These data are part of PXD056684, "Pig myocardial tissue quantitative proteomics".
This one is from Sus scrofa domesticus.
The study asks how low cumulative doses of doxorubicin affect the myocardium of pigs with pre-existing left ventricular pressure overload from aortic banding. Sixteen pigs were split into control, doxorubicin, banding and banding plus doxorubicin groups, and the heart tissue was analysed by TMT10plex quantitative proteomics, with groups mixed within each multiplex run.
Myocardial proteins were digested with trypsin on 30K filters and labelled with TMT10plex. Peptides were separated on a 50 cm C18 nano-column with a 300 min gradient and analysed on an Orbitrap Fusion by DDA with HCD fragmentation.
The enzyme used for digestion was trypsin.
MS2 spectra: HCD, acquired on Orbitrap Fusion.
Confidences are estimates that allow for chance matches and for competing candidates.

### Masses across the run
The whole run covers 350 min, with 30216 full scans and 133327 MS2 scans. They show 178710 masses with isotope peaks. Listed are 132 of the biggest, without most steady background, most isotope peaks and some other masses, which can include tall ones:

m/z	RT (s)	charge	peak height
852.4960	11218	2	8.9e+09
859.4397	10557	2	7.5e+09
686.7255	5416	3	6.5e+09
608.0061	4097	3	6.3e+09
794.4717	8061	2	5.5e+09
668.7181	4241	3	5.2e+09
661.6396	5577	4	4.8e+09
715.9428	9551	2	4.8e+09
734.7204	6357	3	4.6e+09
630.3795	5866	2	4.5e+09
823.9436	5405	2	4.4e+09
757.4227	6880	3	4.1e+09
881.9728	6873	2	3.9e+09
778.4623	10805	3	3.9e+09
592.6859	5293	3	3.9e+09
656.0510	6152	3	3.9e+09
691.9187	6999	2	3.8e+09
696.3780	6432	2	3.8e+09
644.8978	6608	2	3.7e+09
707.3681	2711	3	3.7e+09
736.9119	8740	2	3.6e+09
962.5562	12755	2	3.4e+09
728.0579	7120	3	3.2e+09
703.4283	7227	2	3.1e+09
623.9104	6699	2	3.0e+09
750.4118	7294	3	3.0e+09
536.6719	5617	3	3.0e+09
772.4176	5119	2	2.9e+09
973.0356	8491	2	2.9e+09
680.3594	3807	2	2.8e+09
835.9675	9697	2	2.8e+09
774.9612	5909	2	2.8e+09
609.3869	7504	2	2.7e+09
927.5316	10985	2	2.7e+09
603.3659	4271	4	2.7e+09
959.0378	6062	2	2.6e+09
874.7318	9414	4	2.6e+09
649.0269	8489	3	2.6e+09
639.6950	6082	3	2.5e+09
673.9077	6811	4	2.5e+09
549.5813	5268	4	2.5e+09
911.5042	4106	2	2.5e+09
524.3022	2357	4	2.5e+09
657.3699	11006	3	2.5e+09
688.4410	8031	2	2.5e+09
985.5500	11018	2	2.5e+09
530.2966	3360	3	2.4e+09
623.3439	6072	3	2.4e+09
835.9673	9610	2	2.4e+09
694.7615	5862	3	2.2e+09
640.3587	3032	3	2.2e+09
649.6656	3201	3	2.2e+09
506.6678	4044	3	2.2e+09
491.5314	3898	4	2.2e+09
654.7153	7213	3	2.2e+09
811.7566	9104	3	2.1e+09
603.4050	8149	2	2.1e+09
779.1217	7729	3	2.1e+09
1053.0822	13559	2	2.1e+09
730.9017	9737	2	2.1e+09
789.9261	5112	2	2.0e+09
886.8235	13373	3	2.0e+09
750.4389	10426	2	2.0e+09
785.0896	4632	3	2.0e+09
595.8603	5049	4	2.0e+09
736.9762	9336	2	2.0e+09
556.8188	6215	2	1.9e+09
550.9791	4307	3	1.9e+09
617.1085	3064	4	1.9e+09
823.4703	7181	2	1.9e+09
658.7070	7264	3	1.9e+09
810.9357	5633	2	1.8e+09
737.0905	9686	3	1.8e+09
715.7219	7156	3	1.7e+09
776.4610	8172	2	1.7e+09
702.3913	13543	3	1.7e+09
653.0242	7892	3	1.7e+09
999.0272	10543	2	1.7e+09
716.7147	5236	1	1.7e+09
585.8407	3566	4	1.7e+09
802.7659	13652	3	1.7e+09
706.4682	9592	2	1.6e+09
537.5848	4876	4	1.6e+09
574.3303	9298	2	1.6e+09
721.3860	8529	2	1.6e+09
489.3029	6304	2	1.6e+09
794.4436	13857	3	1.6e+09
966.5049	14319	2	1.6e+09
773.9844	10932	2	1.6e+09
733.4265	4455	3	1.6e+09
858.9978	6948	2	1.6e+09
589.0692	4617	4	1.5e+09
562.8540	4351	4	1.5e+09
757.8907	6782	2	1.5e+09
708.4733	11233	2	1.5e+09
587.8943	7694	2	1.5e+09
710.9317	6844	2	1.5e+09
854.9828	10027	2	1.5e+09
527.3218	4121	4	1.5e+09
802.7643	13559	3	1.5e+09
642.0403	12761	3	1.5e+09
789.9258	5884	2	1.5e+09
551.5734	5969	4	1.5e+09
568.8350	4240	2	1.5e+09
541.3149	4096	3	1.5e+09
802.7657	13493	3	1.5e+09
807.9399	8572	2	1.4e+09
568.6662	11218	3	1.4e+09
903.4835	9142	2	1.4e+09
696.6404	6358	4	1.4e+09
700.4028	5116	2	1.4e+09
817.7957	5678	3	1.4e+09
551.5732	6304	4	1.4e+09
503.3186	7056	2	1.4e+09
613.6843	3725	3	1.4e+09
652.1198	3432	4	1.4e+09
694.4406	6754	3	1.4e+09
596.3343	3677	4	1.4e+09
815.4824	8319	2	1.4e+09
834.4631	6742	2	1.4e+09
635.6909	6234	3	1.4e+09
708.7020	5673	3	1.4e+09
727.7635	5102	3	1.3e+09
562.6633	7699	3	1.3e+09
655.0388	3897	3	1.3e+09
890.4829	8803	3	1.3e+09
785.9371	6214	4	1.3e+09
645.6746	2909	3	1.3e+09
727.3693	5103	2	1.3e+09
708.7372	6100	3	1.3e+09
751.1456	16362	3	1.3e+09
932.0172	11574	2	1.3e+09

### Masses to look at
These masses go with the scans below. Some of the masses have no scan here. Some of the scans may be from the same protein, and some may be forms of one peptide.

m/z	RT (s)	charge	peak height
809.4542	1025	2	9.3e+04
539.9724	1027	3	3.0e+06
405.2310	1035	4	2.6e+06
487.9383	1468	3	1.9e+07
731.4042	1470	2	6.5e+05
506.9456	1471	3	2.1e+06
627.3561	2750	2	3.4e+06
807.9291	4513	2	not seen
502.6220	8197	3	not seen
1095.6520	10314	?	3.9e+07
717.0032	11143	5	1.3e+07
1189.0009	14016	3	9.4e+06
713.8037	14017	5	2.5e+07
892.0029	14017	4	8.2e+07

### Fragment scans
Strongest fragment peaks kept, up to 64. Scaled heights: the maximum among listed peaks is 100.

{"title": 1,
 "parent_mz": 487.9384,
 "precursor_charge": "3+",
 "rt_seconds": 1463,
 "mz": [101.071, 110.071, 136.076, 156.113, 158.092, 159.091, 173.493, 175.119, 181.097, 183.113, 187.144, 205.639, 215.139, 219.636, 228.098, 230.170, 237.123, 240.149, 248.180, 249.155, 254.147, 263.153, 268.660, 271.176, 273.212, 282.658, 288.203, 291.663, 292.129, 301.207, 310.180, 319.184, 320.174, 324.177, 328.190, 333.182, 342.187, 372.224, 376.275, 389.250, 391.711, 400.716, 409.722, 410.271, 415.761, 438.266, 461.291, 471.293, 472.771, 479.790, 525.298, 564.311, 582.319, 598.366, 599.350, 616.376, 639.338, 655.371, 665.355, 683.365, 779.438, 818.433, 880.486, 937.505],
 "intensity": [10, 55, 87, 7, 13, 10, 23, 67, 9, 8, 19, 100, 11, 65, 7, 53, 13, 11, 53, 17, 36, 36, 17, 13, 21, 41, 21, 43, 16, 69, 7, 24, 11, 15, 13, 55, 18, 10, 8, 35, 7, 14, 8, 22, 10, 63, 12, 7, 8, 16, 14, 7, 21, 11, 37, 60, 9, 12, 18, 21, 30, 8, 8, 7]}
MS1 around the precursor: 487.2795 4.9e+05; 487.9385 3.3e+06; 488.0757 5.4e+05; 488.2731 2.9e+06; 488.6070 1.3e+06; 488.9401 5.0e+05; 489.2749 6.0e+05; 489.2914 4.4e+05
Peak assignments:
136.076  imm(Y)
301.207  b1
175.119  y1
219.636  b2++
438.266  b2
616.376  y5
110.071  imm(H)
333.182  b5-H2O++
230.170  whole tag
291.663  b4++
282.658  b4-H2O++
599.350  y5-NH3
254.147  b3-H2O++
263.153  b3++
389.250  y3
779.438  y6
410.271  a2
288.203  y2
273.212  a1
582.319  b4
683.365  b5
187.144  internal TL-CO
665.355  b5-H2O
342.187  b5++
292.129  internal YQ
525.298  b3
158.092  y1-NH3
271.176  y2-NH3
655.371  a5
215.139  internal TL
598.366  y5-H2O
372.224  y3-NH3
101.071  imm(Q)
880.486  y7
564.311  b4-H2O
937.505  y8
471.293  y4-NH3
Proposed peptide: [+229.1629]-AHSGTYQVTLR (confident, 99%)

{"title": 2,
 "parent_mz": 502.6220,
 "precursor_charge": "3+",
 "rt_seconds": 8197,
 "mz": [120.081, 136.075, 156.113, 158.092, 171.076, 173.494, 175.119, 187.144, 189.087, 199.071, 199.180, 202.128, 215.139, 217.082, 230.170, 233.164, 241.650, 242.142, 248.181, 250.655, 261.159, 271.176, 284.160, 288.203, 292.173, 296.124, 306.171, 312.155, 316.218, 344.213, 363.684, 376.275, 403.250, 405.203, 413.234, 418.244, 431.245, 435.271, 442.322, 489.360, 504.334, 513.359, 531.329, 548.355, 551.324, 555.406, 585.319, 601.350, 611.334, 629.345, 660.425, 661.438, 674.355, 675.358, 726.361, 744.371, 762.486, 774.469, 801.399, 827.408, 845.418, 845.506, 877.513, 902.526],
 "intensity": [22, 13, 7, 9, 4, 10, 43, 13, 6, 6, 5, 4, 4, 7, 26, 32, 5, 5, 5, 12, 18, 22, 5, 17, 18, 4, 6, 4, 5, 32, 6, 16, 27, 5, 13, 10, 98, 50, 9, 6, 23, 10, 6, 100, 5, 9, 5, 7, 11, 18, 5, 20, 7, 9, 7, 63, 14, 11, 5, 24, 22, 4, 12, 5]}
Peak assignments:
548.355  y4
431.245  b2
744.371  b5
435.271  y3
175.119  y1
233.164  internal LF-CO
344.213  b1
403.250  a2
230.170  whole tag
827.408  b6-H2O
271.176  y2-NH3
120.081  imm(F)
845.418  b6
661.438  y5
261.159  internal LF
629.345  b4
288.203  y2
762.486  y6
413.234  b2-H2O
187.144  internal TI-CO
877.513  y7
611.334  b4-H2O
418.244  y3-NH3
158.092  y1-NH3
726.361  b5-H2O
601.350  a4
217.082  internal TD
531.329  y4-NH3
199.071  internal TD-H2O
189.087  internal TD-CO
316.218  a1
215.139  internal TI
Proposed peptide: [+229.1629]-NSPTDTILFIR (confident, 99%)

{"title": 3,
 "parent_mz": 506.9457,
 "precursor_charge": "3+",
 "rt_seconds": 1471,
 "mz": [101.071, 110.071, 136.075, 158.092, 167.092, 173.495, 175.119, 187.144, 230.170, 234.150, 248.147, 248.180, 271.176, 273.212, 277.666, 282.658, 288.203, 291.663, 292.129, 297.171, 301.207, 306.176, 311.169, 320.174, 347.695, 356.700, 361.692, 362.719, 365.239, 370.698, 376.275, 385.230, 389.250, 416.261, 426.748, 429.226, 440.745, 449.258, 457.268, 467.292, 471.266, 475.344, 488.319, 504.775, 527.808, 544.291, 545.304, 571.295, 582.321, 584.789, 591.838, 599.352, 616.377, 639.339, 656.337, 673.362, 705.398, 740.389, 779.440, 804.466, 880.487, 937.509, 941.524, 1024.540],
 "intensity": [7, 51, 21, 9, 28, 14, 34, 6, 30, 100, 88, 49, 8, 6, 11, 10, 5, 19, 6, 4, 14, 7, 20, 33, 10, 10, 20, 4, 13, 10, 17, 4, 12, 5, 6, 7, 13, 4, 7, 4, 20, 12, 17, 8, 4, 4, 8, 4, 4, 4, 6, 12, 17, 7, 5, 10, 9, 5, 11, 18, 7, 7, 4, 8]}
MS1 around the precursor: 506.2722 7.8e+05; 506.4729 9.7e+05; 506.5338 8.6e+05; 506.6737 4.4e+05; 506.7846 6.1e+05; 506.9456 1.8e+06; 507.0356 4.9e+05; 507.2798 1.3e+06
Against scan 1, the neutral mass is about 57.02 Da heavier. Shared peaks include that scan's b1, y1, y2, y3, y5, y6, y7 and y8. Shifted by that mass, divided by the ion's charge: that scan's b2++ to 248.147, b3 to 582.321, b3++ to 291.663, b4 to 639.339, b4++ to 320.174.
Peak assignments:
248.147  b2++
110.071  imm(H)
175.119  y1
320.174  b4++
230.170  whole tag
136.075  imm(Y)
311.169  b4-H2O++
361.692  b5-H2O++
291.663  b3++
616.377  y5
488.319  y4
301.207  b1
440.745  y7++
599.352  y5-NH3
389.250  y3
779.440  y6
370.698  b5++
282.658  b3-H2O++
158.092  y1-NH3
271.176  y2-NH3
1024.540  y9
101.071  imm(Q)
639.339  b4
937.509  y8
880.487  y7
273.212  a1
292.129  internal YQ
288.203  y2
740.389  b5
582.321  b3
467.292  a2
Proposed peptide: [+229.1629]-AH[+57.0215]SGTYQVTLR (fairly confident, 90%)

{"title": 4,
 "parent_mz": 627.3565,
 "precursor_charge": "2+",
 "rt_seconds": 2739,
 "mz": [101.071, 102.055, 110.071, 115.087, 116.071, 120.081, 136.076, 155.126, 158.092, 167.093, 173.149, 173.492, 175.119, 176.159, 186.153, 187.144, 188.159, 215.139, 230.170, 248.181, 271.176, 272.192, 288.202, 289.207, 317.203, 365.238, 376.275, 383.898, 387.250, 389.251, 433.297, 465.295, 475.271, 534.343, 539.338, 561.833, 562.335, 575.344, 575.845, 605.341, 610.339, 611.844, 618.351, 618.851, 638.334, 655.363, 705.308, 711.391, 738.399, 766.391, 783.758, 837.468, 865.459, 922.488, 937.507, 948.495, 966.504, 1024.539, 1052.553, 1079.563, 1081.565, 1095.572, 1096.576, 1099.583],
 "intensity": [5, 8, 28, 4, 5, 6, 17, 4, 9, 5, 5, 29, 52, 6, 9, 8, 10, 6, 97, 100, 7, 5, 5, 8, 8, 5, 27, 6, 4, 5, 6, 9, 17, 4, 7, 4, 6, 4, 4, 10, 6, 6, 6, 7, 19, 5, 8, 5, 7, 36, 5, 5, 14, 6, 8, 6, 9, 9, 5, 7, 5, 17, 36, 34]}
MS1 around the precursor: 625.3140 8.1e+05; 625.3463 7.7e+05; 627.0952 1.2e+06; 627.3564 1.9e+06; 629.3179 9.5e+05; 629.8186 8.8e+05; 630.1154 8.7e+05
Relative to scan 1, this peptide measures about 208.09 Da lighter. Recurring here: scan 1's y1, y2, y3 and y8. Moved by the same mass: scan 1's b3 to 317.203 (b1 here), b5 to 475.271 (b3 here).
Peak assignments:
230.170  whole tag
175.119  y1
766.391  b5
638.334  b4
136.076  imm(Y)
475.271  b3
865.459  b6
158.092  y1-NH3
966.504  b7
289.207  a1
937.507  y8
317.203  b1
271.176  y2-NH3
738.399  a5
618.851  precursor-H2O++ isotope
618.351  precursor-H2O++
948.495  b7-H2O
610.339  a4
837.468  a6
101.071  imm(Q)
389.251  y3
288.202  y2
Proposed peptide: [+229.1629]-SGTYQVTLR (confident, 99%)

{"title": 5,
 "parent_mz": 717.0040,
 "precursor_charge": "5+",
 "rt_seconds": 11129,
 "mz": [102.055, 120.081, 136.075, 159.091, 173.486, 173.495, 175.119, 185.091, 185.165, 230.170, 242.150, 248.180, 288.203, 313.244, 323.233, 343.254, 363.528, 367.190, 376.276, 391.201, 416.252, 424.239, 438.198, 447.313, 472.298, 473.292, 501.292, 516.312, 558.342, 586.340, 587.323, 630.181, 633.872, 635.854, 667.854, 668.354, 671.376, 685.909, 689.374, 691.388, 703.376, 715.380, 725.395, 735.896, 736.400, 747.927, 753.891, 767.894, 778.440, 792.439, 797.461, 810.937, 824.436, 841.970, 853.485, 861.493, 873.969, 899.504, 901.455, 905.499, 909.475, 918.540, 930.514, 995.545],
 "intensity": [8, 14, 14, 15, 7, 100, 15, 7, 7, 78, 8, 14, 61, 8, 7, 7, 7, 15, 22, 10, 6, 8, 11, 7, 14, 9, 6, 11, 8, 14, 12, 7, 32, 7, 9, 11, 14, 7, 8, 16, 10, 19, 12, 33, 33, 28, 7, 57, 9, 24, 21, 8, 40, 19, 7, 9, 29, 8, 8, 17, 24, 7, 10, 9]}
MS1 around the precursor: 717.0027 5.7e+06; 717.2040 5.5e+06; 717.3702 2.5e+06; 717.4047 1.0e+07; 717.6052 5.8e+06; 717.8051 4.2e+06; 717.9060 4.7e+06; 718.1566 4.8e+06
Peak assignments:
230.170  whole tag
288.203  y2
767.894  b9++
824.436  b10++
633.872  y9++
873.969  b11++
747.927  y11++
909.475  y8
797.461  y12++
691.388  y10++
175.119  y1
472.298  b2
586.340  b3
725.395  y6
668.354  b7++ isotope
438.198  internal PPQD
703.376  b8++
930.514  b12++
667.854  b7++
861.493  y13++
102.055  imm(E)
558.342  a3
343.254  b1
Proposed peptide: [+229.1629]-IENM[+15.9949]EDK[+229.1629]AELVLQVIDK[+229.1629]PSPPQDIR (confident, 99%)

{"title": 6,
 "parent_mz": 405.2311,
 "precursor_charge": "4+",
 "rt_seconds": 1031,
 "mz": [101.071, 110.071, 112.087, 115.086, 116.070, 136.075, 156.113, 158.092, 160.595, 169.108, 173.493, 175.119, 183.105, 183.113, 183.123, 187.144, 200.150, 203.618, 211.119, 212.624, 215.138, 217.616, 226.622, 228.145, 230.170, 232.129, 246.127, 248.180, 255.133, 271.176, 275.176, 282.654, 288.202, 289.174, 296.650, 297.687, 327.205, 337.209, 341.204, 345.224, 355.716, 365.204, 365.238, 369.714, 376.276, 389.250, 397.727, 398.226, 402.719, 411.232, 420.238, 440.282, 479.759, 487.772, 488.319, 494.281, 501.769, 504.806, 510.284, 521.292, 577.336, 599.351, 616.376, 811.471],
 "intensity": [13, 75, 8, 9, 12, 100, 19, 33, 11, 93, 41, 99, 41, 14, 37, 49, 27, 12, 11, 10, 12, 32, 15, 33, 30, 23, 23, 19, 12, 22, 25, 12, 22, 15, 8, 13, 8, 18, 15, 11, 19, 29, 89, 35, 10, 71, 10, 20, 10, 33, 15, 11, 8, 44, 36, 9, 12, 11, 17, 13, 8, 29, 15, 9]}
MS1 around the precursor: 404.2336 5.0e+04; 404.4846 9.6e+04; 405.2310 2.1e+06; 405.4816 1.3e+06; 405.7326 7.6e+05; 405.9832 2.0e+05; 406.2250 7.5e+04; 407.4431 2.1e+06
Relative to scan 3, this peptide measures about 99.08 Da heavier. Recurring here: scan 3's y1, y2, y3, y4 and y5. Shifted by that mass, divided by the ion's charge: that scan's b2++ to 297.687 (b3++ here), b3++ to 341.204 (b4++ here), b4++ to 369.714 (b5++ here), b5++ to 420.238 (b6++ here).
Peak assignments:
136.075  imm(Y)
175.119  y1
110.071  imm(H)
389.250  y3
187.144  internal TL-CO
488.319  y4
369.714  b5++
411.232  b6-H2O++
158.092  y1-NH3
230.170  whole tag
599.351  y5-NH3
271.176  y2-NH3
288.202  y2
289.174  b3-NH3++
420.238  b6++
341.204  b4++
616.376  y5
297.687  b3++
101.071  imm(Q)
215.138  internal TL
501.769  b7++
440.282  b2-NH3
112.087  imm(R-NH3)
577.336  b3-NH3
Proposed peptide: [+229.1629]-RAHSGTYQVTLR (confident, 99%)

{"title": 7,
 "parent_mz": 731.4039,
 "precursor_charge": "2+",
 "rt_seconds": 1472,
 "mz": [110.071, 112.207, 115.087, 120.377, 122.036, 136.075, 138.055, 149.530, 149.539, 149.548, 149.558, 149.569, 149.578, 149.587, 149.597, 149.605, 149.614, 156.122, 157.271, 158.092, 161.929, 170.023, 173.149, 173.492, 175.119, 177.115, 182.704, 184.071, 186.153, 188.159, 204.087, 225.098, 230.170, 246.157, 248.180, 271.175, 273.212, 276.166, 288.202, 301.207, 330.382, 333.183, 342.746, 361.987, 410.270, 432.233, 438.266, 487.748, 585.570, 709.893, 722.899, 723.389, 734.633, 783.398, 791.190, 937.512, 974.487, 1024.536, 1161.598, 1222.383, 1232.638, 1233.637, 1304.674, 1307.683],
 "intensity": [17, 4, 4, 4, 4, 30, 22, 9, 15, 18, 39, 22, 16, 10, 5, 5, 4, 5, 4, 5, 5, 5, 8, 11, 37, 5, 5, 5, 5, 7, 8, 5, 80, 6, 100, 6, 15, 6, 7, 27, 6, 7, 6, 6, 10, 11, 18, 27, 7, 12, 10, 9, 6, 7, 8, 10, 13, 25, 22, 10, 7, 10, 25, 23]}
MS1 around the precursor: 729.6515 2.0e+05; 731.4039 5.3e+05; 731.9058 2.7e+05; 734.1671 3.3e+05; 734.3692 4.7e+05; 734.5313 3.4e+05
The same neutral mass as scan 1, at another charge and at about the same time. Recurring here: scan 1's b1, b2, y1, y2 and y8.
Peak assignments:
230.170  whole tag
175.119  y1
136.075  imm(Y)
487.748  b7++
301.207  b1
1024.536  y9
1161.598  y10
438.266  b2
110.071  imm(H)
273.212  a1
974.487  b7
432.233  y7-NH3++
937.512  y8
410.270  a2
333.183  b5-H2O++
288.202  y2
271.175  y2-NH3
158.092  y1-NH3
Proposed peptide: [+229.1629]-AHSGTYQVTLR (confident, 99%)

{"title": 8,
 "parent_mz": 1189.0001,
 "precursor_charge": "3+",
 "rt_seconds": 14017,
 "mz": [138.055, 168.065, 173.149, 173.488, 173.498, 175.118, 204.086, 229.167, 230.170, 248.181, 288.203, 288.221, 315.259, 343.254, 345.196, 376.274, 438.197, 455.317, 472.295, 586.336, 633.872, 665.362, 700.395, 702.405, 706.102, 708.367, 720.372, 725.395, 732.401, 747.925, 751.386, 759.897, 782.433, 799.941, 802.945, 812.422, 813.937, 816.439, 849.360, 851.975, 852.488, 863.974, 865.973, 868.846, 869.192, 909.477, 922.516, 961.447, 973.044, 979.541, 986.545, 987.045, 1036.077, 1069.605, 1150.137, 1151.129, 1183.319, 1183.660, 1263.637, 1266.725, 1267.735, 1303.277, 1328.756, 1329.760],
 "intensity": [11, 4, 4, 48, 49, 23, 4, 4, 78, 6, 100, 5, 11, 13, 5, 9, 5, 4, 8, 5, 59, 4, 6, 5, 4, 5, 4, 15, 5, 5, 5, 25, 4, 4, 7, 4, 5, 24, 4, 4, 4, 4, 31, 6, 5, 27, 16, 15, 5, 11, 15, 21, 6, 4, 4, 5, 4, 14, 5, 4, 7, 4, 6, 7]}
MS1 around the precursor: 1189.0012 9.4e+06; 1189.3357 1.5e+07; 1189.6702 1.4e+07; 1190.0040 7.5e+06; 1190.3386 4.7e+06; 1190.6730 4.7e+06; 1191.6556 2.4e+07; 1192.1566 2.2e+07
Compared with scan 5, the neutral mass is about 16.01 Da lighter. The peaks in common include that scan's b2, b3, y1, y2, y6, y8, y9++ and y11++. Shifted by that mass, divided by the ion's charge: that scan's b9++ to 759.897, b10++ to 816.439, b11++ to 865.973, b12++ to 922.516.
Peak assignments:
288.203  y2
230.170  whole tag
633.872  y9++
865.973  b11++
909.477  y8
759.897  b9++
816.439  b10++
175.118  y1
987.045  b13++ isotope
922.516  b12++
986.545  b13++
961.447  b6
725.395  y6
1183.660  precursor-NH3+++ isotope
343.254  b1
315.259  a1
472.295  b2
1036.077  b14++
1328.756  b17++
438.197  internal PPQD
747.925  y11++
751.386  b9-NH3++
586.336  b3
708.367  y6-NH3
852.488  y13-H2O++
1150.137  b16++
812.422  y7
1266.725  y9
455.317  internal K[+229.1629]P
1183.319  precursor-NH3+++
Proposed peptide: [+229.1629]-IENMEDK[+229.1629]AELVLQVIDK[+229.1629]PSPPQDIR (confident, 99%)

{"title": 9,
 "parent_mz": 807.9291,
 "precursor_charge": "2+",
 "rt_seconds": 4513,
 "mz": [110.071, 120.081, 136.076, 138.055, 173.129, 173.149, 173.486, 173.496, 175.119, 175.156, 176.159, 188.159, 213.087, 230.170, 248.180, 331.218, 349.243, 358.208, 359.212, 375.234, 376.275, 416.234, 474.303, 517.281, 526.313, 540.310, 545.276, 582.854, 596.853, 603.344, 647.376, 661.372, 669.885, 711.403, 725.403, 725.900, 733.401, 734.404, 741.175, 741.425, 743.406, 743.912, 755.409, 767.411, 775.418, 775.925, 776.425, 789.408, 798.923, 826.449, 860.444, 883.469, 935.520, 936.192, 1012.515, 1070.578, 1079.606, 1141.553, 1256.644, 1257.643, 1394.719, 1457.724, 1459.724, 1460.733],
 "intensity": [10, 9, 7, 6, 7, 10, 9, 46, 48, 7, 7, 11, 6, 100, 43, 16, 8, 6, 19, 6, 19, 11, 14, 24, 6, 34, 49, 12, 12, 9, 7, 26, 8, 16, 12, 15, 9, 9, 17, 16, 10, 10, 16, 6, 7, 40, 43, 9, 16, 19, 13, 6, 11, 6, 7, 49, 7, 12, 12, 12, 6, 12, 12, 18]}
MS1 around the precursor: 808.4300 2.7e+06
Peak assignments:
230.170  whole tag
1070.578  y10
545.276  b3
175.119  y1
517.281  a3
359.212  b1
826.449  b6
331.218  a1
755.409  b5
798.923  precursor-H2O++
474.303  y4
860.444  y8
1257.643  y12 isotope
1141.553  b9
1256.644  y12
416.234  b2
603.344  y5
789.408  y7
1012.515  b8
883.469  b7
375.234  y3
358.208  y3-NH3
Proposed peptide: [+229.1629]-EGQ[+0.9840]PLAGEEVSIR (confident, 99%)

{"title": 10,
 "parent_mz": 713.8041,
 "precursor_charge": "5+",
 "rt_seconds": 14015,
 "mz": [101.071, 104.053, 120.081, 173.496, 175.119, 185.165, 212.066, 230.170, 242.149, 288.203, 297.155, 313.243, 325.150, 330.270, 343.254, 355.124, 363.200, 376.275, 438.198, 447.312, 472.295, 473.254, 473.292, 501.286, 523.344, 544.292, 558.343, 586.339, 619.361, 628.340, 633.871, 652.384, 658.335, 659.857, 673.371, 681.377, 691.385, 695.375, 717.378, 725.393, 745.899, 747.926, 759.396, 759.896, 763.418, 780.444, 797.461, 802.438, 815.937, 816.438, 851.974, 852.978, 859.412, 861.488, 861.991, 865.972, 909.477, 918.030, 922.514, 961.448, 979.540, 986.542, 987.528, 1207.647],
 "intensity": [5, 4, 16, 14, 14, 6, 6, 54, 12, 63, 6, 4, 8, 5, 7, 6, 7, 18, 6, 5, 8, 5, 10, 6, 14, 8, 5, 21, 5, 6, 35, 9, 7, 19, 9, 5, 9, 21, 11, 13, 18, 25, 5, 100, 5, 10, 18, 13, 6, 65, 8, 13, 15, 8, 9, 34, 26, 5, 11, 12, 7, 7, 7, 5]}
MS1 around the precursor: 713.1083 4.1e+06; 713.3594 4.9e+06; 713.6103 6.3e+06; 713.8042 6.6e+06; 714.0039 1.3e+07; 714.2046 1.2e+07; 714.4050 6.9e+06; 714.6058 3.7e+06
The same neutral mass as scan 8, in a different charge state and at about the same time. Recurring here: that scan's b12++, b13++, y1, y2, y6, y8, y9++ and y11++.
Peak assignments:
759.896  b9++
816.438  b10++
288.203  y2
230.170  whole tag
633.871  y9++
865.972  b11++
909.477  y8
747.926  y11++
586.339  b3
695.375  b8++
659.857  b7++
797.461  y12++
175.119  y1
852.978  y13-NH3++
725.393  y6
242.149  internal LQ
961.448  b6
922.514  b12++
717.378  b4
473.292  internal DK[+229.1629]
691.385  y10++
861.991  y13++ isotope
673.371  internal EDK[+229.1629]A
472.295  b2
861.488  y13++
986.542  b13++
363.200  y6++
343.254  b1
438.198  internal PPQD
628.340  y5
918.030  y14++
101.071  imm(Q)
558.343  a3
104.053  imm(M)
Proposed peptide: [+229.1629]-IENMEDK[+229.1629]AELVLQVIDK[+229.1629]PSPPQDIR (confident, 99%)
Looks chimeric with: [+229.1629]-ADGANSNVFSMFEQTQIQEFK[+229.1629] (4+, m/z 713.11): y1 376.275, b3 473.254, y2 523.344, b4 544.292, y3 652.384, b5 658.335, y4 780.444, b7 859.412

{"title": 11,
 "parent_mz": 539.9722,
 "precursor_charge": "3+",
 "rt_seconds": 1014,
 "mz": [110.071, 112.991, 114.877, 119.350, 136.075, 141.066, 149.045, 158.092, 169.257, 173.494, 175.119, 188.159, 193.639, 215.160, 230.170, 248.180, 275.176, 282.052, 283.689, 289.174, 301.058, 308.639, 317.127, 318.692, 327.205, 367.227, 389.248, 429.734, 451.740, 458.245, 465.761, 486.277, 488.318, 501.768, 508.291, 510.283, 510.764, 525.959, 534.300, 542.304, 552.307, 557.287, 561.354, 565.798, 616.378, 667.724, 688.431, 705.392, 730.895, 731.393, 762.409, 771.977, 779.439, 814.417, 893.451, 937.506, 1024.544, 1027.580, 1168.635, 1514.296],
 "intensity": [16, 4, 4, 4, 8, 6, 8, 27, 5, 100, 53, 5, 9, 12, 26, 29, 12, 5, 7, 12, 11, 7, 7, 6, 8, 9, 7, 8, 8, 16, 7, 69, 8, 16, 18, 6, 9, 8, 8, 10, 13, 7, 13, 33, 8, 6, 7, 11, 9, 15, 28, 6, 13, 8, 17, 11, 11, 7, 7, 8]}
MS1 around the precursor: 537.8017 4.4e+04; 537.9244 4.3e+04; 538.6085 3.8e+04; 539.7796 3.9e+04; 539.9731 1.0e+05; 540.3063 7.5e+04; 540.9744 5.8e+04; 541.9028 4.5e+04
The same neutral mass as scan 6, at another charge and at about the same time. Recurring here: scan 6's b7++, y1, y3, y4 and y5.
Peak assignments:
175.119  y1
565.798  b8++
762.409  y6-NH3
158.092  y1-NH3
230.170  whole tag
110.071  imm(H)
501.768  b7++
779.439  y6
289.174  b3-NH3++
1024.544  y9
937.506  y8
193.639  b1++
616.378  y5
534.300  precursor-NH3+++
136.075  imm(Y)
488.318  y4
557.287  b8-NH3++
389.248  y3
Proposed peptide: [+229.1629]-RAHSGTYQVTLR (confident, 99%)

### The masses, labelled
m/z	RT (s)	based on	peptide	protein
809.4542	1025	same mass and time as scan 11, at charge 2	[+229.1629]-RAHSGTYQVTLR	Myosin-binding protein C, cardiac-type (A0A8D0S2S8)
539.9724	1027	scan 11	[+229.1629]-RAHSGTYQVTLR	Myosin-binding protein C, cardiac-type (A0A8D0S2S8)
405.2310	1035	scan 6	[+229.1629]-RAHSGTYQVTLR	Myosin-binding protein C, cardiac-type (A0A8D0S2S8)
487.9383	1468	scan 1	[+229.1629]-AHSGTYQVTLR	Myosin-binding protein C, cardiac-type (A0A8D0S2S8)
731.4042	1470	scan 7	[+229.1629]-AHSGTYQVTLR	Myosin-binding protein C, cardiac-type (A0A8D0S2S8)
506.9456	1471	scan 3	[+229.1629]-AH[+57.0215]SGTYQVTLR	Myosin-binding protein C, cardiac-type (A0A8D0S2S8)
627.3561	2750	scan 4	[+229.1629]-SGTYQVTLR	Myosin-binding protein C, cardiac-type (A0A8D0S2S8)
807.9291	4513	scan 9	[+229.1629]-EGQ[+0.9840]PLAGEEVSIR	Myosin-binding protein C, cardiac-type (A0A8D0S2S8)
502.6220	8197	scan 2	[+229.1629]-NSPTDTILFIR	Myosin-binding protein C, cardiac-type (A0A8D0S2S8)
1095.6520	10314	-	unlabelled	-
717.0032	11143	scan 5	[+229.1629]-IENM[+15.9949]EDK[+229.1629]AELVLQVIDK[+229.1629]PSPPQDIR	Myosin-binding protein C, cardiac-type (A0A8D0S2S8)
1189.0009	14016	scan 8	[+229.1629]-IENMEDK[+229.1629]AELVLQVIDK[+229.1629]PSPPQDIR	Myosin-binding protein C, cardiac-type (A0A8D0S2S8)
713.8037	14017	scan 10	[+229.1629]-IENMEDK[+229.1629]AELVLQVIDK[+229.1629]PSPPQDIR	Myosin-binding protein C, cardiac-type (A0A8D0S2S8)
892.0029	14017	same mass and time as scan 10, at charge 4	[+229.1629]-IENMEDK[+229.1629]AELVLQVIDK[+229.1629]PSPPQDIR	Myosin-binding protein C, cardiac-type (A0A8D0S2S8)

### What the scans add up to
- Scans 1, 2, 3, 4, 5, 6, 7, 8, 9, 10 and 11: 6 peptides of Myosin-binding protein C, cardiac-type (A0A8D0S2S8). These scans cover residues 1010-1033 and 1037-1073 of its 1274 residues.